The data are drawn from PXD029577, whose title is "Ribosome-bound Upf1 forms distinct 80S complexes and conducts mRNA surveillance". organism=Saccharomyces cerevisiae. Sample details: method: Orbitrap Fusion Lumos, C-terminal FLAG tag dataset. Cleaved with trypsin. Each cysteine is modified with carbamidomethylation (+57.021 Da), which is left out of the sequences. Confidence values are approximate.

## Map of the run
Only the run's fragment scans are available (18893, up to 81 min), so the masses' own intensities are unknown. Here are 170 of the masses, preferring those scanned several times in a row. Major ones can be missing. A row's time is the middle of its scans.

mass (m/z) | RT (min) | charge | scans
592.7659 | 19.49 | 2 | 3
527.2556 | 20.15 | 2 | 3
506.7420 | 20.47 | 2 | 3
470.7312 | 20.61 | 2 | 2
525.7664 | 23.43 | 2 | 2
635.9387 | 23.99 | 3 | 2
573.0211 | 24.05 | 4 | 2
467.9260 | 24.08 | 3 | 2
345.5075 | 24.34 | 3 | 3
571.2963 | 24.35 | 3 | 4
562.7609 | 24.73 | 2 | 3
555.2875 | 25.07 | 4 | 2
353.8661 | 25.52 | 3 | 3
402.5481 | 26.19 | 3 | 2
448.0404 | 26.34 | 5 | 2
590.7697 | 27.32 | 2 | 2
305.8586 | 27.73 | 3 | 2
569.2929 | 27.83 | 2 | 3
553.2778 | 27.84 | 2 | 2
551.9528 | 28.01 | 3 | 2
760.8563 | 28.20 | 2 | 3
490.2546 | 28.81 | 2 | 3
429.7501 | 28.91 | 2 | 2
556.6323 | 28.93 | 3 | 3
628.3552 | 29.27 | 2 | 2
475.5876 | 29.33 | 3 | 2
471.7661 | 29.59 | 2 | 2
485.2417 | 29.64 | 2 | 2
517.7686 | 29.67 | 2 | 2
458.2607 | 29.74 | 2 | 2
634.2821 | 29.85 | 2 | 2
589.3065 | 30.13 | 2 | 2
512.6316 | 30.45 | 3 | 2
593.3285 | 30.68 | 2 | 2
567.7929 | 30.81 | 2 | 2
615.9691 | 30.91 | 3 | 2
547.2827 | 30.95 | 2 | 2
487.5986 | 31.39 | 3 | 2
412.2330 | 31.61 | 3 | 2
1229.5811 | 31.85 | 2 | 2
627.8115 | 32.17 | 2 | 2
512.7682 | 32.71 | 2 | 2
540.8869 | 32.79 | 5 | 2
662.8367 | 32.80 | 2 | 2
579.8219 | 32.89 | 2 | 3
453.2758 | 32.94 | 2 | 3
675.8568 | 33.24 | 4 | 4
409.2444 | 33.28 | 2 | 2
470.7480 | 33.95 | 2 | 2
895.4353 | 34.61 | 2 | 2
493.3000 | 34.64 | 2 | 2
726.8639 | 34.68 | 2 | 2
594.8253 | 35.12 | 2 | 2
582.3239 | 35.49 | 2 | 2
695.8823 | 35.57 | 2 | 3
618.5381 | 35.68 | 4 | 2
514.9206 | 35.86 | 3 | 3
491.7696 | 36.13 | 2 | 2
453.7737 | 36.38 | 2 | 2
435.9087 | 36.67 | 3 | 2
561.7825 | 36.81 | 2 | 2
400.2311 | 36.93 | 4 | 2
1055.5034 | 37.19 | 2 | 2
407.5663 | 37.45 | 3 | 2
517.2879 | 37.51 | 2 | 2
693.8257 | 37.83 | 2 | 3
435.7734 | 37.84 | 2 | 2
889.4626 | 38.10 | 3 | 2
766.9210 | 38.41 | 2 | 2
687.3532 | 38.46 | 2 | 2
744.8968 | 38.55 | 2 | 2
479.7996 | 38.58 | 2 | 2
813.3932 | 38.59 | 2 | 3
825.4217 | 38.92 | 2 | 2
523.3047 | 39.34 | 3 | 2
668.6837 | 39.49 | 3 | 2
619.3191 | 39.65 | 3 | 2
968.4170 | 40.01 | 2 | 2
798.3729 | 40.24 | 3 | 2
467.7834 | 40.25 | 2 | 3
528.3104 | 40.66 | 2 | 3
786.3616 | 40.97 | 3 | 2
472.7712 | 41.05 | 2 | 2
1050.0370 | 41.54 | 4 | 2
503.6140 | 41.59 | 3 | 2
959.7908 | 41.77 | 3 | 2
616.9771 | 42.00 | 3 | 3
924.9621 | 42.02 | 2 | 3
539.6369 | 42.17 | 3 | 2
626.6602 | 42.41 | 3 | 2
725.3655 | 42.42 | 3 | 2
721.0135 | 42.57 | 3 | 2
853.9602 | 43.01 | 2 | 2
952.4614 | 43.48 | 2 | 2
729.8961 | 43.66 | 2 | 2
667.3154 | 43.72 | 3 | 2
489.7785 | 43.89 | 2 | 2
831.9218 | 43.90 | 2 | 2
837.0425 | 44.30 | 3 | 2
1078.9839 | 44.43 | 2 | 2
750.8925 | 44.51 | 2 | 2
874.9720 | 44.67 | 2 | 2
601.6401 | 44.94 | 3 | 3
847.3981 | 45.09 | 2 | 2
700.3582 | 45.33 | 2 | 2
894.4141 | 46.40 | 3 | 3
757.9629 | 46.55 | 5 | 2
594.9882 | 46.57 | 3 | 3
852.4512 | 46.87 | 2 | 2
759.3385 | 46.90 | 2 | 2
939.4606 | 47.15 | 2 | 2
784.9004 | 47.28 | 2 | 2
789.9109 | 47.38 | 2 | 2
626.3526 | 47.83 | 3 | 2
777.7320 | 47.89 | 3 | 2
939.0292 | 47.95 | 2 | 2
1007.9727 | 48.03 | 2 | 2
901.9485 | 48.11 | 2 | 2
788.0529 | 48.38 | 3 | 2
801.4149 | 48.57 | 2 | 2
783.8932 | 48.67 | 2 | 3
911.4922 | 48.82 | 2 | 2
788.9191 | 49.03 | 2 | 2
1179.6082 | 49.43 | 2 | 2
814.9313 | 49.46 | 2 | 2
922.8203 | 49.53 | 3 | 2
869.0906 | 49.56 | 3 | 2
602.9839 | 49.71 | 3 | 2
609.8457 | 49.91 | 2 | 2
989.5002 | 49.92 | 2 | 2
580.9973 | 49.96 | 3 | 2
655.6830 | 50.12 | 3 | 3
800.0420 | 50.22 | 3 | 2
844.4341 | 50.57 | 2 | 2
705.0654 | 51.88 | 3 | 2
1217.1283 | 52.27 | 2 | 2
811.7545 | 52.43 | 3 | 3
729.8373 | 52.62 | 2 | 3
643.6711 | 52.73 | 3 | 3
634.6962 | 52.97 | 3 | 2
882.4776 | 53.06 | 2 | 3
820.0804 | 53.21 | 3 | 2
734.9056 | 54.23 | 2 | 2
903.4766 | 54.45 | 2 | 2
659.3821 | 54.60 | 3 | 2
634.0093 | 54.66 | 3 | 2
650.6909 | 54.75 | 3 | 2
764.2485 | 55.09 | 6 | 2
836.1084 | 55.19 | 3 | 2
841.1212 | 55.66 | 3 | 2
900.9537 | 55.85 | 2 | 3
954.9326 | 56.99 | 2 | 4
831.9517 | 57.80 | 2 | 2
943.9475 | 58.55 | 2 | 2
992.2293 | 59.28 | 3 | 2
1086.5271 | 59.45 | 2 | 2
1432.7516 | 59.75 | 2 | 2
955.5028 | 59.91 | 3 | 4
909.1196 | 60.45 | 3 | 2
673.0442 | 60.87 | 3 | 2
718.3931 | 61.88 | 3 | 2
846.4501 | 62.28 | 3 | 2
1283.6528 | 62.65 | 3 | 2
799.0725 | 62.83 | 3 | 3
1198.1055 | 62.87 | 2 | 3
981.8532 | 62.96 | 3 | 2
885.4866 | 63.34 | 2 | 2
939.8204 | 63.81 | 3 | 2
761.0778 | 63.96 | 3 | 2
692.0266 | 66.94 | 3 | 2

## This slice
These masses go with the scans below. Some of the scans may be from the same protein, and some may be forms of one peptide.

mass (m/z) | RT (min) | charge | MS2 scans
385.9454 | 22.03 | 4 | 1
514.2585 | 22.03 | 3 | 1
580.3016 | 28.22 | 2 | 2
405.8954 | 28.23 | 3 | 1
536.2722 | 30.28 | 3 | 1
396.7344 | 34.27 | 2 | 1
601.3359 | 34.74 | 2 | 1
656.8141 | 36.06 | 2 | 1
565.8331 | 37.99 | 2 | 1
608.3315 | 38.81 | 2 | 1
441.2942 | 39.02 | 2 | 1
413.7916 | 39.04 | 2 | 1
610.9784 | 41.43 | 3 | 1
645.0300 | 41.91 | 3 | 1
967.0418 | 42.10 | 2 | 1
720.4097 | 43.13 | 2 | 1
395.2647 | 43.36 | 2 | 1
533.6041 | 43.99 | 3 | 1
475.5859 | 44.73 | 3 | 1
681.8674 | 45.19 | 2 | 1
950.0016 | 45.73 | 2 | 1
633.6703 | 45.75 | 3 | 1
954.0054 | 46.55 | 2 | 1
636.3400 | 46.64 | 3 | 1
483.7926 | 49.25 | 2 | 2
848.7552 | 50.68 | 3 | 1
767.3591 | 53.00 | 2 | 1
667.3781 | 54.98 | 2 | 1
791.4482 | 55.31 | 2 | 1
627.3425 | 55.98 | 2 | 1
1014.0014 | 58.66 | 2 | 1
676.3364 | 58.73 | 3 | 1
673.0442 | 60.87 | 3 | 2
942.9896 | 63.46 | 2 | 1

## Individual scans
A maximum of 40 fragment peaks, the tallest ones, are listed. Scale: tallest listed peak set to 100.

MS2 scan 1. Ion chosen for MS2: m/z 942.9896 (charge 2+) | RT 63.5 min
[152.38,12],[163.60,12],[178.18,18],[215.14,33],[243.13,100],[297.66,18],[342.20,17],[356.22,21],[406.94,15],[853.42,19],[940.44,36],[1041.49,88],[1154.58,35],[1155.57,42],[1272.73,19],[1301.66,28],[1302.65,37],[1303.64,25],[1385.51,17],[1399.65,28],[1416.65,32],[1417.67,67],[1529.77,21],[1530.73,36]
Ions assigned: 853.42 (y7+), 940.44 (y8+ +S), 1041.49 (y9+ +T), 1154.58 (y10+ +L), 1301.66 (y11+ +F), 1529.77 (y13+ +LD), 243.13 (b2+ +LE), 356.22 (b3+ +L), 1399.65 (y12-NH3+), 215.14 (a2+), 342.20 (int(LLD)), 1155.57 (y10+ M+1), 1302.65 (y11+ M+1)
Putative peptide: LELLDFLTSNLSNYSR
Match probability: 0.90
Other possibilities: none found

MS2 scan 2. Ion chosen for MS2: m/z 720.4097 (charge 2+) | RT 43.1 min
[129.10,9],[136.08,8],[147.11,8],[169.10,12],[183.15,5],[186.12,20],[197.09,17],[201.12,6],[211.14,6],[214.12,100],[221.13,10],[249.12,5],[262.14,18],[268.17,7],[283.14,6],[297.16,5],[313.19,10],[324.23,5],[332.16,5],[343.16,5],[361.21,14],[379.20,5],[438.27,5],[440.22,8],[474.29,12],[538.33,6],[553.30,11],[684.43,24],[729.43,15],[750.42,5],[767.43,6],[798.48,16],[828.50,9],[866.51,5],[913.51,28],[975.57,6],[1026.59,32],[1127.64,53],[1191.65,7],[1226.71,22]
Ions assigned: 147.11 (y1+ +K), 262.14 (y2+ +D), 361.21 (y3+ +V), 474.29 (y4+ +L), 684.43 (y6+ +PL), 798.48 (y7+ +N), 913.51 (y8+ +D), 1026.59 (y9+ +L), 1127.64 (y10+ +T), 1226.71 (y11+ +V), 214.12 (b2+ +VN), 313.19 (b3+ +V), 129.10 (y1-H2O+), 197.09 (b2-NH3+), 186.12 (a2+), 201.12 (int(VT)), 324.23 (int(PLL)), 343.16 (int(LDN)), 438.27 (int(NPLL)), 440.22 (int(LDNP)), 538.33 (int(PLLVD))
Putative peptide: VNVTLDNPLLVDK
Match probability: 0.99
Other possibilities: none found

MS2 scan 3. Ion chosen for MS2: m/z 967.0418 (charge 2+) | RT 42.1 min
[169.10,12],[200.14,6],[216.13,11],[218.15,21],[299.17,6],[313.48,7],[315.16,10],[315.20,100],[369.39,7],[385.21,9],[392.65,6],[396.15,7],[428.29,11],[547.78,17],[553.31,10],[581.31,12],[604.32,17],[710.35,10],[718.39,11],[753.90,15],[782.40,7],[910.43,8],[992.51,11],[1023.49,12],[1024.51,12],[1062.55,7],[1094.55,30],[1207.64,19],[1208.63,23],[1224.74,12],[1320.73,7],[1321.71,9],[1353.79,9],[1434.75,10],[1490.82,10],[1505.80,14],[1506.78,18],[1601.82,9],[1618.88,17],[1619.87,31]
Ions assigned: 218.15 (y2+ +AK), 428.29 (y4+ +LP), 216.13 (b2+ +SK), 315.20 (b3+ +V), 581.31 (b5+ +EH), 710.35 (b6+ +E), 910.43 (b8+ +AE), 1023.49 (b9+ +L), 1094.55 (b10+ +A), 547.78 (b10++), 1207.64 (b11+ +L), 604.32 (b11++), 1320.73 (b12+ +L), 1434.75 (b13+ +N), 1505.80 (b14+ +A), 1618.88 (b15+ +L), 200.14 (y2-H2O+), 553.31 (a5+), 169.10 (int(PA)), 385.21 (int(AELA)), 396.15 (int(EHE)), 1619.87 (b15+ M+1)
Putative peptide: SKVEHEAELALLNALPAK
Match probability: 0.99
Other possibilities: none found

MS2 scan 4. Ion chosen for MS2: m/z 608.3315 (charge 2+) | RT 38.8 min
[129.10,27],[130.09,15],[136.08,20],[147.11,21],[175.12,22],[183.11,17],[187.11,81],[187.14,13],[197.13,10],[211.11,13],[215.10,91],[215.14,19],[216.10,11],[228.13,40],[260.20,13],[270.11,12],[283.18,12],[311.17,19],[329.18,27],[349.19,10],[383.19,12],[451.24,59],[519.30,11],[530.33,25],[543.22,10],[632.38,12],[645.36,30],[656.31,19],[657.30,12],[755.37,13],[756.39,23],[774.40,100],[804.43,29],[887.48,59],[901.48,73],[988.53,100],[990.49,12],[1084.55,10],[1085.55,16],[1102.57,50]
Ions assigned: 175.12 (y1+ +R), 530.33 (y4+ +ELI), 645.36 (y5+ +D), 774.40 (y6+ +E), 887.48 (y7+ +L), 988.53 (y8+ +T), 1102.57 (y9+ +N), 228.13 (b2+ +IN), 329.18 (b3+ +T), 756.39 (y6-H2O+), 1085.55 (y9-NH3+), 211.11 (b2-NH3+), 311.17 (b3-H2O+), 187.14 (int(TL-CO)), 197.13 (int(TL-H2O)), 215.14 (int(TL))
Putative peptide: INTLEDELIR
Match probability: 0.99
Other possibilities: none found

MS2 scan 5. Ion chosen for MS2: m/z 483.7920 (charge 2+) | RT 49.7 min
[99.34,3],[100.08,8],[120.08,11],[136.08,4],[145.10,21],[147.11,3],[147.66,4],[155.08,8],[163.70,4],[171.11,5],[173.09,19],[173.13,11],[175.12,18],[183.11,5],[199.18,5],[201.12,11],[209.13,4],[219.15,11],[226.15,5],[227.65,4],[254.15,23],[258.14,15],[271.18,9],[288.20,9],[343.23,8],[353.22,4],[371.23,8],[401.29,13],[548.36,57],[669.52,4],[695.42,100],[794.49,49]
Ions assigned: 175.12 (y1+ +R), 288.20 (y2+ +I), 401.29 (y3+ +L), 548.36 (y4+ +F), 695.42 (y5+ +F), 794.49 (y6+ +V), 173.09 (b2+ +AT), 271.18 (y2-NH3+), 155.08 (b2-H2O+), 254.15 (b3-H2O+), 145.10 (a2+), 173.13 (int(TV-CO)), 183.11 (int(TV-H2O)), 201.12 (int(TV)), 120.08 (imm(F))
Putative peptide: ATVFFLIR
Match probability: 0.99
Other possibilities: none found

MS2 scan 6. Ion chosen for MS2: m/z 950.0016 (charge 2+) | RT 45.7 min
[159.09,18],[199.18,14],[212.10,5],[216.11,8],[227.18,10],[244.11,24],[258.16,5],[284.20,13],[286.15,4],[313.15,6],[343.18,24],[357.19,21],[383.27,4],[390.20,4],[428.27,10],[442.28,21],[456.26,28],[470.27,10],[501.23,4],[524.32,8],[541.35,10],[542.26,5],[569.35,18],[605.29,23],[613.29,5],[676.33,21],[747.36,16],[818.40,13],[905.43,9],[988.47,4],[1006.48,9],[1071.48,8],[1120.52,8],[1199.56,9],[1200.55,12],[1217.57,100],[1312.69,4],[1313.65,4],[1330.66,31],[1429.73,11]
Ions assigned: 390.20 (y3+ +QDK), 605.29 (y5+ +SQ), 676.33 (y6+ +A), 747.36 (y7+ +A), 818.40 (y8+ +A), 905.43 (y9+ +S), 1006.48 (y10+ +T), 1120.52 (y11+ +N), 1217.57 (y12+ +P), 1330.66 (y13+ +L), 1429.73 (y14+ +V), 227.18 (b2+ +IL), 284.20 (b3+ +G), 470.27 (b4+ +W), 569.35 (b5+ +V), 501.23 (y4-NH3+), 988.47 (y10-H2O+), 1199.56 (y12-H2O+), 1200.55 (y12-NH3+), 199.18 (a2+), 442.28 (a4+), 541.35 (a5+), 212.10 (int(PN)), 216.11 (int(GW-CO)), 244.11 (int(GW)), 258.16 (int(WV-CO)), 286.15 (int(WV)), 313.15 (int(PNT)), 343.18 (int(GWV)), 357.19 (int(LGW)), 456.26 (int(LGWV)), 542.26 (int(PNTSAA)), 159.09 (imm(W))
Putative peptide: ILGWVLPNTSAAASQQDK
Match probability: 0.99
Other possibilities: none found

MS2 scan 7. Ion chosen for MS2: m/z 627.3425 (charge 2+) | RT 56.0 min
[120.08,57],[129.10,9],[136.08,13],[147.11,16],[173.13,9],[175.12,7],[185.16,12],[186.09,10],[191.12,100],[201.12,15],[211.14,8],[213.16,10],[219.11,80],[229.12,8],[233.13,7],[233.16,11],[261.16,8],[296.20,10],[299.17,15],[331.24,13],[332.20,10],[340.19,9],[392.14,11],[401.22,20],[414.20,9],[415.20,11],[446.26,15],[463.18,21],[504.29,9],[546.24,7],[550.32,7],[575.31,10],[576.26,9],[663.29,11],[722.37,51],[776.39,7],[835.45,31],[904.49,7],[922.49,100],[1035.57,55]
Ions assigned: 147.11 (y1+ +K), 331.24 (y3+ +AI), 446.26 (y4+ +D), 575.31 (y5+ +E), 722.37 (y6+ +F), 835.45 (y7+ +I), 922.49 (y8+ +S), 1035.57 (y9+ +L), 219.11 (b2+ +AF), 332.20 (b3+ +L), 129.10 (y1-H2O+), 401.22 (b4-H2O+), 191.12 (a2+), 173.13 (int(LS-CO)), 201.12 (int(LS)), 233.16 (int(FL-CO)), 261.16 (int(FL)), 463.18 (int(FEDA)), 120.08 (imm(F))
Putative peptide: AFLSIFEDAIK
Match probability: 0.99
Other possibilities: none found

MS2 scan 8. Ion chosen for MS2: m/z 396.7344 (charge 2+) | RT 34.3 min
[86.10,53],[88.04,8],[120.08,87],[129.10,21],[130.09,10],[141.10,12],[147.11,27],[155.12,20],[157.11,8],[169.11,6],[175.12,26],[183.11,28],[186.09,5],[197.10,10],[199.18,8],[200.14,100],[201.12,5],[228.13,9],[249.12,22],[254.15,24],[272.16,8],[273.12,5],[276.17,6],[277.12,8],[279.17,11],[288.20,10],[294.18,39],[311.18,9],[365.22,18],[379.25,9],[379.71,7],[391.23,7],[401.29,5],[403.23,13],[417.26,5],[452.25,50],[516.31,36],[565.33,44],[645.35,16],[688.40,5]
Ions assigned: 147.11 (y1+ +K), 294.18 (y2+ +F), 365.22 (y3+ +A), 452.25 (y4+ +S), 565.33 (y5+ +I), 228.13 (b2+ +NI), 129.10 (y1-H2O+), 130.09 (y1-NH3+), 276.17 (y2-H2O+), 200.14 (a2+), 183.11 (int(IS-H2O)), 201.12 (int(IS)), 254.15 (int(ISA-H2O)), 272.16 (int(ISA)), 86.10 (imm(L/I)), 120.08 (imm(F))
Putative peptide: NIISAFK
Match probability: 0.50
Other possibilities: NILSAFK 0.50
The sequence fits with Ile and with Leu.

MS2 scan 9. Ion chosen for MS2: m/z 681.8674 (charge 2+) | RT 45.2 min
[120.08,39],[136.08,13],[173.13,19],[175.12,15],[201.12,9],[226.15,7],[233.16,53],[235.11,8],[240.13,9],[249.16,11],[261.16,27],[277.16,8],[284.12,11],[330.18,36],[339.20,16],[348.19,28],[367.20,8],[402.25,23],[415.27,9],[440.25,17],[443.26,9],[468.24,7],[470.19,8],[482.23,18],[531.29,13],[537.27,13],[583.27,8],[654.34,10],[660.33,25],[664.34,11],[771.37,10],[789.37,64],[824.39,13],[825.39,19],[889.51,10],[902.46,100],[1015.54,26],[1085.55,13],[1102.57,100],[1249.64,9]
Ions assigned: 175.12 (y1+ +R), 402.25 (y4+ +GGL), 531.29 (y5+ +E), 660.33 (y6+ +E), 789.37 (y7+ +E), 902.46 (y8+ +I), 1015.54 (y9+ +I), 1102.57 (y10+ +S), 1249.64 (y11+ +F), 261.16 (b2+ +LF), 348.19 (b3+ +S), 771.37 (y7-H2O+), 1085.55 (y10-NH3+), 330.18 (b3-H2O+), 443.26 (b4-H2O+), 233.16 (a2+), 173.13 (int(SI-CO)), 201.12 (int(SI)), 235.11 (int(FS)), 120.08 (imm(F))
Putative peptide: LFSIIEEEGGLR
Match probability: 0.99
Other possibilities: none found

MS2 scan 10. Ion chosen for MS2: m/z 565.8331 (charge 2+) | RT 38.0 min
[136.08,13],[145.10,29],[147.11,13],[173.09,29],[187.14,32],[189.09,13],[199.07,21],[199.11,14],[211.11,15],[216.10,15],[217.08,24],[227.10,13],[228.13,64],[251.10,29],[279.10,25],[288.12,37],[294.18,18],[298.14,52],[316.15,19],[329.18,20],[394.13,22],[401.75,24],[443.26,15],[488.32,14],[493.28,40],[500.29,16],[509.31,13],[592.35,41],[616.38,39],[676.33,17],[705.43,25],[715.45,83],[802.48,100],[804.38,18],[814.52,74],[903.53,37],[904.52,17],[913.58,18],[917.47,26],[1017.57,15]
Ions assigned: 147.11 (y1+ +K), 294.18 (y2+ +F), 493.28 (y5+ +GAA), 592.35 (y6+ +V), 705.43 (y7+ +L), 802.48 (y8+ +P), 401.75 (y8++), 903.53 (y9+ +T), 1017.57 (y10+ +N), 228.13 (b2+ +IN), 329.18 (b3+ +T), 443.26 (y9-H2O++), 500.29 (y10-H2O++), 211.11 (b2-NH3+), 509.31 (int(PLVGAA))
Putative peptide: INTPLVGAAFK
Match probability: 0.99
Other possibilities: none found
Probably co-isolated: DTVVVQSLIR/2 at m/z 565.33, with 217.08 (b2+), 316.15 (b3+), 488.32 (y4+), 616.38 (y5+), 715.45 (y6+), 814.52 (y7+), 913.58 (y8+)

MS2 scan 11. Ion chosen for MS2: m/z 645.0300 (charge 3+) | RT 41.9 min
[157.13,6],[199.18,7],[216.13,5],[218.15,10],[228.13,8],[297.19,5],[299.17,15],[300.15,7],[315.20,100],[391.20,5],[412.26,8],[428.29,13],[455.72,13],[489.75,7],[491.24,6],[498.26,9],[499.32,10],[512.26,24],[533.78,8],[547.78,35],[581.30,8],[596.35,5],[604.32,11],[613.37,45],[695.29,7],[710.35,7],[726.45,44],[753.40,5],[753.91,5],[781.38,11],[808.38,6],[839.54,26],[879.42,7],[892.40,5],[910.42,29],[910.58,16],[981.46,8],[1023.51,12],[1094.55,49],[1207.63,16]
Same neutral mass as scan 3, in a different charge state and at about the same time. Recurring here: scan 3's b8+, b9+, b10+, b10++, b11+, b11++, y2+ and y4+.
Ions assigned: 218.15 (y2+ +AK), 428.29 (y4+ +LP), 499.32 (y5+ +A), 613.37 (y6+ +N), 726.45 (y7+ +L), 839.54 (y8+ +L), 910.58 (y9+ +A), 216.13 (b2+ +SK), 315.20 (b3+ +V), 581.30 (b5+ +EH), 710.35 (b6+ +E), 781.38 (b7+ +A), 391.20 (b7++), 910.42 (b8+ +E), 455.72 (b8++), 1023.51 (b9+ +L), 512.26 (b9++), 1094.55 (b10+ +A), 547.78 (b10++), 1207.63 (b11+ +L), 604.32 (b11++), 753.40 (b14++ +LNA), 297.19 (b3-H2O+), 228.13 (int(LN)), 299.17 (int(LNA)), 412.26 (int(ALLN))
Putative peptide: SKVEHEAELALLNALPAK
Match probability: 0.99
Other possibilities: none found

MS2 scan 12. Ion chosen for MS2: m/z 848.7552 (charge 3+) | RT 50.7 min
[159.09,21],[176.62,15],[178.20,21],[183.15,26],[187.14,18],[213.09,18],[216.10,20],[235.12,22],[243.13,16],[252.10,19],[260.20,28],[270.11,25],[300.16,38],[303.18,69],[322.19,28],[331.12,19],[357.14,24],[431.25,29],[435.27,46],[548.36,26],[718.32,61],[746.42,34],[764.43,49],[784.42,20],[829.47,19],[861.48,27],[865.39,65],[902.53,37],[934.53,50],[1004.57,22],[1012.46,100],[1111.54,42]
Ions assigned: 303.18 (y2+ +QR), 718.32 (y5+ +WND), 865.39 (y6+ +F), 1012.46 (y7+ +F), 1111.54 (y8+ +V), 322.19 (b3+ +LAH), 435.27 (b4+ +L), 548.36 (b5+ +L), 764.43 (b7+ +SE), 861.48 (b8+ +P), 431.25 (b8++), 746.42 (b7-H2O+), 216.10 (int(SQ)), 331.12 (int(SQD)), 159.09 (imm(W))
Putative peptide: LAHLLSEPISQDEVFFWNDQR
Match probability: 0.99
Other possibilities: none found

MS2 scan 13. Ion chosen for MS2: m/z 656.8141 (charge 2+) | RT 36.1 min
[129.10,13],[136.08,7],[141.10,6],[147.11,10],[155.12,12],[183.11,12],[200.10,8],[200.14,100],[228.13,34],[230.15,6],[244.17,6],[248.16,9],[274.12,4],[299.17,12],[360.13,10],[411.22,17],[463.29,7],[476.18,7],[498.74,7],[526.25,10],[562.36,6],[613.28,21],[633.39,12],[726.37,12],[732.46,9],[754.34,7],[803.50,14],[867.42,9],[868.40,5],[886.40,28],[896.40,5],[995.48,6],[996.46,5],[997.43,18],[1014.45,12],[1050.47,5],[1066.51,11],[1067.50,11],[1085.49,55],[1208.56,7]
Ions assigned: 147.11 (y1+ +K), 248.16 (y2+ +T), 411.22 (y3+ +Y), 526.25 (y4+ +D), 613.28 (y5+ +S), 726.37 (y6+ +L), 886.40 (y7+ +C), 1014.45 (y8+ +Q), 1085.49 (y9+ +A), 228.13 (b2+ +NI), 299.17 (b3+ +A), 129.10 (y1-H2O+), 230.15 (y2-H2O+), 997.43 (y8-NH3+), 200.14 (a2+), 200.10 (int(AQ)), 274.12 (int(CL)), 360.13 (int(AQC)), 476.18 (int(CLSD)), 136.08 (imm(Y))
Putative peptide: NIAQCLSDYTK
Match probability: 0.99
Other possibilities: none found

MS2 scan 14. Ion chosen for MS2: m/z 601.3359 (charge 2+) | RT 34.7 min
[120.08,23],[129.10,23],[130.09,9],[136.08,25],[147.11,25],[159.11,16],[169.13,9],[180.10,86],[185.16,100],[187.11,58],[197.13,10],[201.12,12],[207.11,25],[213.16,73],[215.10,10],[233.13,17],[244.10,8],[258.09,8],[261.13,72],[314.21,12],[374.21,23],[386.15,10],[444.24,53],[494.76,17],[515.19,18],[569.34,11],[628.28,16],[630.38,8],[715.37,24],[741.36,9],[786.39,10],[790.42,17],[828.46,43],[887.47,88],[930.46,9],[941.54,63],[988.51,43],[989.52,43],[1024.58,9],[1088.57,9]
Ions assigned: 715.37 (y6+), 828.46 (y7+ +L), 941.54 (y8+ +I), 1088.57 (y9+ +M(ox)), 261.13 (b2+ +IM(ox)), 374.21 (b3+ +I), 1024.58 (y9-CH4SO+), 197.13 (b2-CH4SO+), 233.13 (a2+), 569.34 (precursor-CH4SO++)
Putative peptide: IM(ox)ILDPQVTR
Match probability: 0.85
Other possibilities: none of these 0.15
Probably co-isolated: IVTPCQELLK/2 at m/z 600.84, with 147.11 (y1+), 213.16 (b2+), 314.21 (b3+), 630.38 (y5+), 790.42 (y6+), 887.47 (y7+), 988.51 (y8+)

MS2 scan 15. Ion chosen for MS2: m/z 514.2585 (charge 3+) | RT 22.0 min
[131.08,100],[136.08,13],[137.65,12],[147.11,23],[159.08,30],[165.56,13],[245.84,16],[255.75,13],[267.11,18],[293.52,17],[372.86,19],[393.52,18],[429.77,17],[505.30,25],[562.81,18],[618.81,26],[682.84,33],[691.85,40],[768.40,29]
Ions assigned: 147.11 (y1+ +K), 768.40 (y6+), 505.30 (y8++ +IK), 562.81 (y9++ +D), 691.85 (y11++ +EE), 159.08 (b2+ +SA), 618.81 (y10-NH3++), 682.84 (y11-H2O++), 131.08 (a2+), 267.11 (int(HE))
Putative peptide: SAEEDIKNLQHEK
Match probability: 0.90
Other possibilities: none found

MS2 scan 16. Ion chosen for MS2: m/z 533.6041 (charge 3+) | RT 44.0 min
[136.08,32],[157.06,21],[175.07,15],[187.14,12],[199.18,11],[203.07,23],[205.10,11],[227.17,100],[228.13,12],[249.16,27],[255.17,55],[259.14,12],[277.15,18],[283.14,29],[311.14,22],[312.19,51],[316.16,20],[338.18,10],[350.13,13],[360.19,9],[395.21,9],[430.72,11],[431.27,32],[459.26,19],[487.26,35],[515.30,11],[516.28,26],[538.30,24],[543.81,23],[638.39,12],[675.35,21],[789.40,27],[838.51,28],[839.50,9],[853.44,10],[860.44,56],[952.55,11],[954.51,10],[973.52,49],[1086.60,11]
Ions assigned: 538.30 (y4+), 675.35 (y5+ +H), 338.18 (y5++), 789.40 (y6+ +N), 395.21 (y6++), 860.44 (y7+ +A), 430.72 (y7++), 973.52 (y8+ +L), 487.26 (y8++), 1086.60 (y9+ +I), 543.81 (y9++), 203.07 (b2+ +SD), 350.13 (b3+ +F), 175.07 (a2+), 136.08 (imm(Y))
Putative peptide: SDFYILANHYLSR
Match probability: 0.99
Other possibilities: none found

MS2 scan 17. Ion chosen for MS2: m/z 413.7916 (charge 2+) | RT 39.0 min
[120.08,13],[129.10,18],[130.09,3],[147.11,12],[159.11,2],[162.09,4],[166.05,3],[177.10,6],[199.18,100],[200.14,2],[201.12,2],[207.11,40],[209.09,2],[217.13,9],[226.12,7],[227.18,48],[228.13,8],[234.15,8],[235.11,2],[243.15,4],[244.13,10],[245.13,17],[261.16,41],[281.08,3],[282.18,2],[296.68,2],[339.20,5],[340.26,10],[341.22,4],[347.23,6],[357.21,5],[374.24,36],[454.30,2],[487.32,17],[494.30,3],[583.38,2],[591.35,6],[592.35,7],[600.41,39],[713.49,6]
Ions assigned: 147.11 (y1+ +K), 261.16 (y2+ +N), 374.24 (y3+ +L), 487.32 (y4+ +I), 600.41 (y5+ +L), 713.49 (y6+ +I), 227.18 (b2+ +LI), 340.26 (b3+ +L), 129.10 (y1-H2O+), 130.09 (y1-NH3+), 243.15 (y2-H2O+), 244.13 (y2-NH3+), 357.21 (y3-NH3+), 583.38 (y5-NH3+), 199.18 (a2+), 200.14 (int(LN-CO)), 228.13 (int(LN)), 341.22 (int(ILN)), 454.30 (int(LILN))
Putative peptide: LILILNK
Match probability: 0.95
Other possibilities: none found

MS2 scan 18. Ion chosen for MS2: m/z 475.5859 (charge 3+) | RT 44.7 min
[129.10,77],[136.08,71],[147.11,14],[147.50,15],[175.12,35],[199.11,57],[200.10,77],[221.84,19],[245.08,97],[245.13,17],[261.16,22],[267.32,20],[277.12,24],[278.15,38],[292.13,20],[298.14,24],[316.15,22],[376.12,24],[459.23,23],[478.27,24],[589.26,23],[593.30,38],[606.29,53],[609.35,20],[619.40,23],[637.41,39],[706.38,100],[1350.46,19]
Ions assigned: 147.11 (y1+ +K), 278.15 (y2+ +M), 478.27 (y4+ +SL), 593.30 (y5+ +D), 706.38 (y6+ +L), 606.29 (b5+), 129.10 (y1-H2O+), 199.11 (b2-NH3+), 589.26 (b5-NH3+)
Putative peptide: SKENFILDSLMK
Match probability: 0.99
Other possibilities: none found

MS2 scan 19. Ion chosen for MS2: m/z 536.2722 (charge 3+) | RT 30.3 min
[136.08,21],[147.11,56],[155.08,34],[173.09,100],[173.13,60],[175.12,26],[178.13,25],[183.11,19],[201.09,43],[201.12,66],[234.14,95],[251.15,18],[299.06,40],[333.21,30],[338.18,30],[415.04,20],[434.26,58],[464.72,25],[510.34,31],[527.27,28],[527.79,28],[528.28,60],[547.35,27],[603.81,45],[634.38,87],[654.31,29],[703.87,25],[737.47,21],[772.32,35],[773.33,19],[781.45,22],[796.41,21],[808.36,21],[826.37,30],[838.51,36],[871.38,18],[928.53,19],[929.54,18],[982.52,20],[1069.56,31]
Ions assigned: 147.11 (y1+ +K), 234.14 (y2+ +S), 333.21 (y3+ +V), 434.26 (y4+ +T), 547.35 (y5+ +L), 634.38 (y6+ +S), 781.45 (y7+ +F), 982.52 (y9+ +NS), 1069.56 (y10+ +S), 603.81 (y11++ +H), 703.87 (y13++ +SL), 201.09 (b2+ +AE), 826.37 (b8+), 808.36 (b8-H2O+), 173.09 (a2+), 173.13 (int(SL-CO)), 183.11 (int(SL-H2O)), 201.12 (int(SL)), 251.15 (int(LH)), 338.18 (int(SLH))
Putative peptide: AESLHSNSFSLTVSK
Match probability: 0.99
Other possibilities: none found

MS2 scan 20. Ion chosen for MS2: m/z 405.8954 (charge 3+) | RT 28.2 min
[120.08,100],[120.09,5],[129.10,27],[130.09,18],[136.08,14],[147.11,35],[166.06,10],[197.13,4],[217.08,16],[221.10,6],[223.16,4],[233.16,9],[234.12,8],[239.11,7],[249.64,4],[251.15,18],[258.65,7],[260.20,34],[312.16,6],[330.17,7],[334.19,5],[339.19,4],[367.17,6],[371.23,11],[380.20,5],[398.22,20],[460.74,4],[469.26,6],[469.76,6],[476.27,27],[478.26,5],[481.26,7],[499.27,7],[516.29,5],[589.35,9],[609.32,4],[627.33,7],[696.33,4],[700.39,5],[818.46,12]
Ions assigned: 147.11 (y1+ +K), 260.20 (y2+ +I), 476.27 (y4+ +SE), 589.35 (y5+ +L), 818.46 (y7+ +TQ), 478.26 (y8++ +H), 398.22 (b3+ +FIH), 499.27 (b4+ +T), 627.33 (b5+ +Q), 129.10 (y1-H2O+), 130.09 (y1-NH3+), 371.23 (y3-H2O+), 700.39 (y6-NH3+), 469.26 (y8-H2O++), 469.76 (y8-NH3++), 380.20 (b3-H2O+), 481.26 (b4-H2O+), 609.32 (b5-H2O+), 233.16 (a2+), 217.08 (int(SE)), 221.10 (int(HT-H2O)), 223.16 (int(IH-CO)), 239.11 (int(HT)), 251.15 (int(IH)), 312.16 (int(LSE-H2O)), 330.17 (int(LSE)), 367.17 (int(HTQ)), 120.08 (imm(F))
Putative peptide: FIHTQLSEIK
Match probability: 0.99
Other possibilities: none found

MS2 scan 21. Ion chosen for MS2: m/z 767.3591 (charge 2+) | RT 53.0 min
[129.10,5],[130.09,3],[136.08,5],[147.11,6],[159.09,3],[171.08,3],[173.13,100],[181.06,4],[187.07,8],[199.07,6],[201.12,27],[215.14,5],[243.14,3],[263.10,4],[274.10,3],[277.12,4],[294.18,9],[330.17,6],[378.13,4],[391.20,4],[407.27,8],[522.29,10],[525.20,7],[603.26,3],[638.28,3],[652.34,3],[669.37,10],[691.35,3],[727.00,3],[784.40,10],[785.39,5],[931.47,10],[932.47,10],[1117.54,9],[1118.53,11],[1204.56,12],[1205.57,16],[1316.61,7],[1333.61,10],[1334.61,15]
Ions assigned: 147.11 (y1+ +K), 294.18 (y2+ +F), 407.27 (y3+ +L), 522.29 (y4+ +D), 669.37 (y5+ +F), 784.40 (y6+ +D), 931.47 (y7+ +F), 1117.54 (y9+ +GE), 1204.56 (y10+ +S), 1333.61 (y11+ +E), 201.12 (b2+ +SI), 330.17 (b3+ +E), 603.26 (b6+ +SGE), 129.10 (y1-H2O+), 130.09 (y1-NH3+), 652.34 (y5-NH3+), 173.13 (a2+), 187.07 (int(GE)), 215.14 (int(IE-CO)), 243.14 (int(IE)), 263.10 (int(FD)), 274.10 (int(ESG)), 277.12 (int(EF)), 378.13 (int(DFD)), 525.20 (int(FDFD)), 932.47 (y7+ M+1), 1118.53 (y9+ M+1), 1205.57 (y10+ M+1), 1334.61 (y11+ M+1)
Putative peptide: SIESGEFDFDLFK
Match probability: 0.99
Other possibilities: none found

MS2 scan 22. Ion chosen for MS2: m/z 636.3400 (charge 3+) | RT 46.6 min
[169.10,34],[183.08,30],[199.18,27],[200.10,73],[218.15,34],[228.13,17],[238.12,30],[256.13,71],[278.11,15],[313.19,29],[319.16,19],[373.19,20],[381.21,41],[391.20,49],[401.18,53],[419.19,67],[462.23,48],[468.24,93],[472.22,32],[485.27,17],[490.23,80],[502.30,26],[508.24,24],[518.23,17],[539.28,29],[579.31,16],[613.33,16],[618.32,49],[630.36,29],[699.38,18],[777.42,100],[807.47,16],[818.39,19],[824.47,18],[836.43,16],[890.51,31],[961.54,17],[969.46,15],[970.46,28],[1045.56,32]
Ions assigned: 502.30 (y4+), 630.36 (y5+ +Q), 777.42 (y6+ +F), 890.51 (y7+ +L), 961.54 (y8+ +A), 200.10 (b2+ +AQ), 313.19 (b3+ +I), 485.27 (y4-NH3+), 613.33 (y5-NH3+), 183.08 (b2-NH3+), 462.23 (int(YNAL)), 518.23 (int(FQQN))
Putative peptide: AQILENYNALFQQNIK
Match probability: 0.90
Other possibilities: none found

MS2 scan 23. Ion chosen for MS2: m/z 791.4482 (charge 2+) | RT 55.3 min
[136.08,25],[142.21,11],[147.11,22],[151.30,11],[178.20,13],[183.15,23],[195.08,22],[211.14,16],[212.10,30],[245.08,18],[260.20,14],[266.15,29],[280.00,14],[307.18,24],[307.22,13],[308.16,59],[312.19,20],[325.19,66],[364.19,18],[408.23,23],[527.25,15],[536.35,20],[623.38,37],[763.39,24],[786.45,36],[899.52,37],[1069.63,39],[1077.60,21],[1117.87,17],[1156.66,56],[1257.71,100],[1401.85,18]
Ions assigned: 147.11 (y1+ +K), 260.20 (y2+ +I), 536.35 (y4+ +YL), 623.38 (y5+ +S), 899.52 (y7+ +LY), 1069.63 (y9+ +GL), 1156.66 (y10+ +S), 1257.71 (y11+ +T), 212.10 (b2+ +NP), 325.19 (b3+ +L), 195.08 (b2-NH3+), 307.18 (b3-H2O+), 308.16 (b3-NH3+), 408.23 (b4-H2O+), 183.15 (int(PL-CO)), 211.14 (int(PL)), 364.19 (int(LYS)), 527.25 (int(LYSY)), 136.08 (imm(Y))
Putative peptide: NPLTSGLLYSYLIK
Match probability: 0.99
Other possibilities: none found

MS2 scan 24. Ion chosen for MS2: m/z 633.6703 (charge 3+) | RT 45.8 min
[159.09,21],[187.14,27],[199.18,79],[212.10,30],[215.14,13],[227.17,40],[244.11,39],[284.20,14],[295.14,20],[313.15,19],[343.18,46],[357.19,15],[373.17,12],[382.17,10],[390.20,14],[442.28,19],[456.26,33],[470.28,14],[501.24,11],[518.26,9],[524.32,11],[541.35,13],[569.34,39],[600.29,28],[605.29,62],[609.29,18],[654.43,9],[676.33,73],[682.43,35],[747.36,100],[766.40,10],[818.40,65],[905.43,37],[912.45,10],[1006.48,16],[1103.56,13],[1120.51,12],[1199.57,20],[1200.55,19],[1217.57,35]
Same neutral mass as scan 6, in a different charge state and at about the same time. Shared peaks include scan 6's y3+, y5+, y6+, y7+, y8+, y9+, y10+ and y12+.
Ions assigned: 390.20 (y3+ +QDK), 518.26 (y4+ +Q), 605.29 (y5+ +S), 676.33 (y6+ +A), 747.36 (y7+ +A), 818.40 (y8+ +A), 905.43 (y9+ +S), 1006.48 (y10+ +T), 1217.57 (y12+ +PN), 609.29 (y12++), 227.17 (b2+ +IL), 284.20 (b3+ +G), 470.28 (b4+ +W), 569.34 (b5+ +V), 682.43 (b6+ +L), 373.17 (y3-NH3+), 1199.57 (y12-H2O+), 1200.55 (y12-NH3+), 600.29 (y12-H2O++), 199.18 (a2+), 442.28 (a4+), 541.35 (a5+), 654.43 (a6+), 212.10 (int(PN)), 244.11 (int(GW)), 295.14 (int(PNT-H2O)), 313.15 (int(PNT)), 343.18 (int(GWV)), 357.19 (int(LGW)), 456.26 (int(LGWV)), 159.09 (imm(W))
Putative peptide: ILGWVLPNTSAAASQQDK
Match probability: 0.99
Other possibilities: none found

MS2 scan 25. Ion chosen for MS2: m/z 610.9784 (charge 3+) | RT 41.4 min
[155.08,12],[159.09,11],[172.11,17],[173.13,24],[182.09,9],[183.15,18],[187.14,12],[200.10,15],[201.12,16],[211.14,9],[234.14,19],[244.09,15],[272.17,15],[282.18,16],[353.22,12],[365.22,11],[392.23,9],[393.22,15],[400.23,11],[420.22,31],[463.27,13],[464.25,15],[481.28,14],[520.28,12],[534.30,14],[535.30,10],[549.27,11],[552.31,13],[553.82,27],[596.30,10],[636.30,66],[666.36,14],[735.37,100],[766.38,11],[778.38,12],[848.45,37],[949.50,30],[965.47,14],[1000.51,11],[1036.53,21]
Ions assigned: 234.14 (y2+ +SK), 420.22 (y3+ +W), 549.27 (y4+ +E), 636.30 (y5+ +S), 735.37 (y6+ +V), 848.45 (y7+ +I), 949.50 (y8+ +T), 1036.53 (y9+ +S), 200.10 (b2+ +QA), 481.28 (b5+ +PIA), 552.31 (b6+ +A), 666.36 (b7+ +N), 182.09 (b2-H2O+), 392.23 (b4-H2O+), 393.22 (b4-NH3+), 463.27 (b5-H2O+), 464.25 (b5-NH3+), 534.30 (b6-H2O+), 778.38 (b8-NH3+), 965.47 (b10-H2O+), 172.11 (a2+), 183.15 (int(PI-CO)), 211.14 (int(PI)), 244.09 (int(NE)), 282.18 (int(API)), 353.22 (int(APIA)), 596.30 (int(PIAANE)), 159.09 (imm(W))
Putative peptide: QAPIAANESTIVSEWSK
Match probability: 0.99
Other possibilities: none found

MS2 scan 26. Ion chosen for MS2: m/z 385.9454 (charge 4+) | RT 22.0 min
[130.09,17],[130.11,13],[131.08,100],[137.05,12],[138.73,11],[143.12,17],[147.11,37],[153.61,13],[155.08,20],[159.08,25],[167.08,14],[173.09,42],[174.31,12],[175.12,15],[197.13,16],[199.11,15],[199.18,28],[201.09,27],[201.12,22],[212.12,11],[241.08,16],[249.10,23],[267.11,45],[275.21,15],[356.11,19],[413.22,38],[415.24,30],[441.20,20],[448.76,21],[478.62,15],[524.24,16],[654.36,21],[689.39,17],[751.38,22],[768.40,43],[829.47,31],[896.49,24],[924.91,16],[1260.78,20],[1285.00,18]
The same neutral mass as scan 15, in a different charge state and at about the same time. Shared peaks include that scan's b2+, y1+ and y6+.
Ions assigned: 147.11 (y1+ +K), 413.22 (y3+ +HE), 654.36 (y5+ +LQ), 768.40 (y6+ +N), 896.49 (y7+ +K), 448.76 (y7++), 159.08 (b2+ +SA), 130.09 (y1-NH3+), 524.24 (y4-NH3+), 751.38 (y6-NH3+), 131.08 (a2+)
Putative peptide: SAEEDIKNLQHEK
Match probability: 0.99
Other possibilities: none found

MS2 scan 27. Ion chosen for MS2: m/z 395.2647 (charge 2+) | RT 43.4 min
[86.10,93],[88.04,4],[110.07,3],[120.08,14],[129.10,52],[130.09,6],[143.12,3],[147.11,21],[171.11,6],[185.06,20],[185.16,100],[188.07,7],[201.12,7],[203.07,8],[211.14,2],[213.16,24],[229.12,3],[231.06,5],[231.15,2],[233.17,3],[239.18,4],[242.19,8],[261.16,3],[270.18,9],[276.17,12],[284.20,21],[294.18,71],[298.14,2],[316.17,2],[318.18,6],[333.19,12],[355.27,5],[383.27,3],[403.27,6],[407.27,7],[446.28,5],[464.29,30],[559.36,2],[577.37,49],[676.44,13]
Ions assigned: 147.11 (y1+ +K), 294.18 (y2+ +F), 407.27 (y3+ +I), 464.29 (y4+ +G), 577.37 (y5+ +I), 676.44 (y6+ +V), 213.16 (b2+ +LV), 383.27 (b4+ +IG), 129.10 (y1-H2O+), 130.09 (y1-NH3+), 276.17 (y2-H2O+), 446.28 (y4-H2O+), 185.16 (a2+), 355.27 (a4+), 143.12 (int(IG-CO)), 171.11 (int(IG)), 233.17 (int(IF-CO)), 261.16 (int(IF)), 270.18 (int(VIG)), 284.20 (int(IGI)), 318.18 (int(GIF)), 86.10 (imm(L/I)), 120.08 (imm(F))
Putative peptide: LVIGIFK
Match probability: 0.99
Other possibilities: none found

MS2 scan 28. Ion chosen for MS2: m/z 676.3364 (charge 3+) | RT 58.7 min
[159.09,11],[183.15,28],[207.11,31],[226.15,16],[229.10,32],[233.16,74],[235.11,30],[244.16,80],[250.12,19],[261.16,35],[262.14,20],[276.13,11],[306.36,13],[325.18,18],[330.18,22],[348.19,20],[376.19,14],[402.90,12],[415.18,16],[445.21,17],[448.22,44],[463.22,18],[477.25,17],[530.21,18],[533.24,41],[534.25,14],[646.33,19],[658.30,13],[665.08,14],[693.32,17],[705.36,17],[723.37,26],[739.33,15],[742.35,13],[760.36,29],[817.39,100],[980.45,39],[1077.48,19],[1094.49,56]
Ions assigned: 244.16 (y2+ +PK), 533.24 (y4+ +CE), 646.33 (y5+ +I), 760.36 (y6+ +N), 817.39 (y7+ +G), 980.45 (y8+ +Y), 1094.49 (y9+ +N), 261.16 (b2+ +LF), 348.19 (b3+ +S), 723.37 (b6+ +FLD), 226.15 (y2-H2O+), 742.35 (y6-H2O+), 1077.48 (y9-NH3+), 330.18 (b3-H2O+), 477.25 (b4-H2O+), 705.36 (b6-H2O+), 233.16 (a2+), 207.11 (int(FS-CO)), 235.11 (int(FS)), 325.18 (int(PLN)), 448.22 (int(LNYG)), 463.22 (int(SFLD))
Putative peptide: LFSFLDPLNYGNICEPK
Match probability: 0.99
Other possibilities: none found

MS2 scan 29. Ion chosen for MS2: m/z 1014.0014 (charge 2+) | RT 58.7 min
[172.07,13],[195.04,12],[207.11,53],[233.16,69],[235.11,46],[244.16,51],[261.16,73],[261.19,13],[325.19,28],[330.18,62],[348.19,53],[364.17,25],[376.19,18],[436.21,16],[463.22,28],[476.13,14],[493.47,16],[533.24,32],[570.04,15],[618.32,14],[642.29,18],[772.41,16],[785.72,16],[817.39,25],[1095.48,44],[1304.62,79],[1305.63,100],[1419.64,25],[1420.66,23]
The same neutral mass as scan 28, in a different charge state and at about the same time. Recurring here: scan 28's b2+, b3+, y2+, y4+ and y7+.
Ions assigned: 244.16 (y2+ +PK), 533.24 (y4+ +CE), 817.39 (y7+ +GNI), 1304.62 (y11+), 261.16 (b2+ +LF), 348.19 (b3+ +S), 330.18 (b3-H2O+), 233.16 (a2+), 207.11 (int(FS-CO)), 235.11 (int(FS)), 325.19 (int(PLN)), 376.19 (int(FLD)), 463.22 (int(SFLD)), 1305.63 (y11+ M+1)
Putative peptide: LFSFLDPLNYGNICEPK
Match probability: 0.90
Other possibilities: none found

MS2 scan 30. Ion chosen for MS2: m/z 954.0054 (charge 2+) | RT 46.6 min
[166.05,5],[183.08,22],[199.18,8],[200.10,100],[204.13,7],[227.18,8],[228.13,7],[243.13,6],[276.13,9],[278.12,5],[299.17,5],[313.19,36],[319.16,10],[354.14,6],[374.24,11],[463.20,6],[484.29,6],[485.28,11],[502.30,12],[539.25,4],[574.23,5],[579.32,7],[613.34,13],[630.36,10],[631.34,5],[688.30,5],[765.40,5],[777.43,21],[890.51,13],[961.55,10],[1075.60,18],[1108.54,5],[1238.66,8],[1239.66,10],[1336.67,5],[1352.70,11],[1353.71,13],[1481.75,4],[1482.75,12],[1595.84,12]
The same neutral mass as scan 22, at another charge and at about the same time. Shared peaks include that scan's b2+, b3+, y4+, y5+, y6+, y7+ and y8+.
Ions assigned: 374.24 (y3+ +NIK), 502.30 (y4+ +Q), 630.36 (y5+ +Q), 777.43 (y6+ +F), 890.51 (y7+ +L), 961.55 (y8+ +A), 1075.60 (y9+ +N), 1238.66 (y10+ +Y), 1352.70 (y11+ +N), 1481.75 (y12+ +E), 200.10 (b2+ +AQ), 313.19 (b3+ +I), 484.29 (y4-H2O+), 485.28 (y4-NH3+), 613.34 (y5-NH3+), 183.08 (b2-NH3+), 199.18 (int(IL-CO)), 227.18 (int(IL)), 228.13 (int(NI)), 243.13 (int(LE)), 276.13 (int(FQ)), 278.12 (int(NY)), 299.17 (int(NAL)), 463.20 (int(NYNA)), 1239.66 (y10+ M+1), 1353.71 (y11+ M+1)
Putative peptide: AQILENYNALFQQNIK
Match probability: 0.99
Other possibilities: none found

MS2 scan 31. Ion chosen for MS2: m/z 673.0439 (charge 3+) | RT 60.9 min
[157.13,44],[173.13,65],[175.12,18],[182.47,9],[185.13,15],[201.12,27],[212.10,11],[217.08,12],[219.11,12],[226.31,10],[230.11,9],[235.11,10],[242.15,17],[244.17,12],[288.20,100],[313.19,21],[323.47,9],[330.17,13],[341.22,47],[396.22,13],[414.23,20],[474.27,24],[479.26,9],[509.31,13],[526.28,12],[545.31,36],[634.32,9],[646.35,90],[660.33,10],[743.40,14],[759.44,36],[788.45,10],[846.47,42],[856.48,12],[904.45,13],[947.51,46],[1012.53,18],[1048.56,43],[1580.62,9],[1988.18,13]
Ions assigned: 175.12 (y1+ +R), 288.20 (y2+ +I), 474.27 (y4+ +AD), 545.31 (y5+ +A), 646.35 (y6+ +T), 759.44 (y7+ +L), 846.47 (y8+ +S), 947.51 (y9+ +T), 1048.56 (y10+ +T), 185.13 (b2+ +AI), 313.19 (b3+ +Q), 414.23 (b4+ +T), 743.40 (b7+ +ISE), 856.48 (b8+ +L), 396.22 (b4-H2O+), 509.31 (b5-H2O+), 157.13 (a2+), 173.13 (int(IS-CO)), 201.12 (int(IS)), 212.10 (int(QT-H2O)), 217.08 (int(SE)), 230.11 (int(QT)), 242.15 (int(IQ)), 330.17 (int(ISE))
Putative peptide: AIQTISELLTTSLTAADIR
Match probability: 0.99
Other possibilities: none found

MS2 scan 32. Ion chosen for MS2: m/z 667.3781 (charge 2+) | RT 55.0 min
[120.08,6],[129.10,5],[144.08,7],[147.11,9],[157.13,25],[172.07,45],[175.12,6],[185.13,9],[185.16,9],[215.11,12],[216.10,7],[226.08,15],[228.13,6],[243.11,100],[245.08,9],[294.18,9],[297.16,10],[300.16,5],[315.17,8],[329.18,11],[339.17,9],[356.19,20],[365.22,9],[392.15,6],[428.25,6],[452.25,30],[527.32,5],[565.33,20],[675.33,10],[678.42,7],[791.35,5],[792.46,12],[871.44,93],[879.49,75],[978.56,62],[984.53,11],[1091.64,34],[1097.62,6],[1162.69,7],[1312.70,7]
Ions assigned: 147.11 (y1+ +K), 294.18 (y2+ +F), 365.22 (y3+ +A), 452.25 (y4+ +S), 565.33 (y5+ +L), 678.42 (y6+ +I), 792.46 (y7+ +N), 879.49 (y8+ +S), 978.56 (y9+ +V), 1091.64 (y10+ +L), 1162.69 (y11+ +A), 172.07 (b2+ +NG), 243.11 (b3+ +A), 356.19 (b4+ +L), 129.10 (y1-H2O+), 226.08 (b3-NH3+), 339.17 (b4-NH3+), 144.08 (a2+), 215.11 (a3+), 157.13 (int(AL-CO)), 185.13 (int(AL)), 228.13 (int(NI)), 297.16 (int(SNI-H2O)), 315.17 (int(SNI)), 428.25 (int(SNIL)), 120.08 (imm(F))
Putative peptide: NGALVSNILSAFK
Match probability: 0.99
Other possibilities: none found

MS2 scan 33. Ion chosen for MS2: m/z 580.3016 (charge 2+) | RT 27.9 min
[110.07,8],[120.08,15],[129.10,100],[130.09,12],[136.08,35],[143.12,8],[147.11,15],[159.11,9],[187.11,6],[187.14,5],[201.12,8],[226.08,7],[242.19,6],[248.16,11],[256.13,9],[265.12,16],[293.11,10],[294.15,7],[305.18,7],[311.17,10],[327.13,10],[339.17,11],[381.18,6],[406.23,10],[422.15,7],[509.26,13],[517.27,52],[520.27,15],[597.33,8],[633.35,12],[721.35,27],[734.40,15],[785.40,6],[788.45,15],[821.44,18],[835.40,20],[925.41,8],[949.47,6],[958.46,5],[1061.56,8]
Ions assigned: 147.11 (y1+ +K), 248.16 (y2+ +T), 305.18 (y3+ +G), 406.23 (y4+ +T), 520.27 (y5+ +N), 633.35 (y6+ +I), 734.40 (y7+ +T), 821.44 (y8+ +S), 226.08 (b2+ +(pyro)-QN), 339.17 (b3+ +L), 129.10 (y1-H2O+), 130.09 (y1-NH3+), 311.17 (a3+)
Putative peptide: (pyro)-QNLSTINTGTK
Match probability: 0.99
Other possibilities: none found

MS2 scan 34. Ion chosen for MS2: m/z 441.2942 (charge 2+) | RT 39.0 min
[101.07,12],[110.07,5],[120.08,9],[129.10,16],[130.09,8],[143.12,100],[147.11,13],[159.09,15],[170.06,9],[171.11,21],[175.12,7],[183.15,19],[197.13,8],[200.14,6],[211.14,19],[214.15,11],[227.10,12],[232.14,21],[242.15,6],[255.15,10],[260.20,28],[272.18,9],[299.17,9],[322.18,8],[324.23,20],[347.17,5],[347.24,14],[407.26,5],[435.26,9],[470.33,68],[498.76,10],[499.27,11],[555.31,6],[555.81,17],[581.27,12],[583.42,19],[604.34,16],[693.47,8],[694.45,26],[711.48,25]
Ions assigned: 147.11 (y1+ +K), 260.20 (y2+ +L), 470.33 (y4+ +PI), 583.42 (y5+ +L), 711.48 (y6+ +Q), 171.11 (b2+ +AV), 299.17 (b3+ +Q), 129.10 (y1-H2O+), 130.09 (y1-NH3+), 694.45 (y6-NH3+), 143.12 (a2+), 183.15 (int(LP-CO)), 211.14 (int(LP)), 214.15 (int(QL-CO)), 242.15 (int(QL)), 324.23 (int(LPI)), 101.07 (imm(Q))
Putative peptide: AVQLPILK
Match probability: 0.99
Other possibilities: none found

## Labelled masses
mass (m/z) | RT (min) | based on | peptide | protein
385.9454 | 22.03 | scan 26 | SAEEDIKNLQHEK | USO1
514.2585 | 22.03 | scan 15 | SAEEDIKNLQHEK | USO1
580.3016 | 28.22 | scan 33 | (pyro)-QNLSTINTGTK | NUG1
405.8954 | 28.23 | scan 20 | FIHTQLSEIK | NUP192
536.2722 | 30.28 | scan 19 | AESLHSNSFSLTVSK | NUP192
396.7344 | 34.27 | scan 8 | NIISAFK (I or L uncertain) | NUP192 (or a close relative)
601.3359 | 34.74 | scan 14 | IM(ox)ILDPQVTR | NUP192
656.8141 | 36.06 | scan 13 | NIAQCLSDYTK | NUP192
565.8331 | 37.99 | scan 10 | INTPLVGAAFK | NUP192
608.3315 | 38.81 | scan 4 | INTLEDELIR | USO1
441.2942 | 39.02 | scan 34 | AVQLPILK | NUP192
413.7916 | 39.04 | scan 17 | LILILNK | NUG1 (or a close relative)
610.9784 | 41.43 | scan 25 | QAPIAANESTIVSEWSK | NUG1
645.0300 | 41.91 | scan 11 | SKVEHEAELALLNALPAK | NUG1
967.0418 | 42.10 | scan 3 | SKVEHEAELALLNALPAK | NUG1
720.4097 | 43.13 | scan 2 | VNVTLDNPLLVDK | NUP192
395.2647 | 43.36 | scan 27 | LVIGIFK | NUP192
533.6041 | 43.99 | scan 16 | SDFYILANHYLSR | NUP192
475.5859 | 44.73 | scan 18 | SKENFILDSLMK | NUP192
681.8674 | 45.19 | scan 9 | LFSIIEEEGGLR | USO1
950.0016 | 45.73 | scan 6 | ILGWVLPNTSAAASQQDK | NUG1
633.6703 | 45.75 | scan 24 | ILGWVLPNTSAAASQQDK | NUG1
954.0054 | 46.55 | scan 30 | AQILENYNALFQQNIK | NUP192
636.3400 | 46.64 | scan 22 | AQILENYNALFQQNIK | NUP192
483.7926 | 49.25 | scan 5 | ATVFFLIR | NUP192
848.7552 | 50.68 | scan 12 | LAHLLSEPISQDEVFFWNDQR | USO1
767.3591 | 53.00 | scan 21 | SIESGEFDFDLFK | NUP192
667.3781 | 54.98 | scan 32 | NGALVSNILSAFK | NUP192
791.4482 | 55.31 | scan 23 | NPLTSGLLYSYLIK | NUP192
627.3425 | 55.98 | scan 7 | AFLSIFEDAIK | NUT1
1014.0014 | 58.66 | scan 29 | LFSFLDPLNYGNICEPK | NUP192
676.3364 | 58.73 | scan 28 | LFSFLDPLNYGNICEPK | NUP192
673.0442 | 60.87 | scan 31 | AIQTISELLTTSLTAADIR | USO1
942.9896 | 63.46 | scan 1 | LELLDFLTSNLSNYSR | NUP192

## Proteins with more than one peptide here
- Scans 1, 2, 5, 8, 10, 13, 14, 16, 18, 19, 20, 21, 22, 23, 27, 28, 29, 30, 32 and 34: 18 peptides of Nucleoporin NUP192 (NUP192, P47054). These scans cover residues 14-26, 137-159, 165-180, 557-567, 645-655, 775-782, 1000-1015, 1089-1102, 1109-1118, 1194-1210, 1254-1268, 1403-1415, 1470-1481, 1520-1527, 1578-1590 and 1636-1642 of its 1683 residues. 1 of the peptides could also come from a close relative.
- Scans 3, 6, 11, 17, 24, 25 and 33: 5 peptides of Nuclear GTP-binding protein NUG1 (NUG1, P40010). These scans cover residues 208-214, 350-367 and 449-494 of its 520 residues. 1 of the peptides could also come from a close relative.
- Scans 4, 9, 12, 15, 26 and 31: 5 peptides of Intracellular protein transport protein USO1 (USO1, P25386). These scans cover residues 232-243, 278-298, 554-572, 1387-1396 and 1541-1553 of its 1790 residues.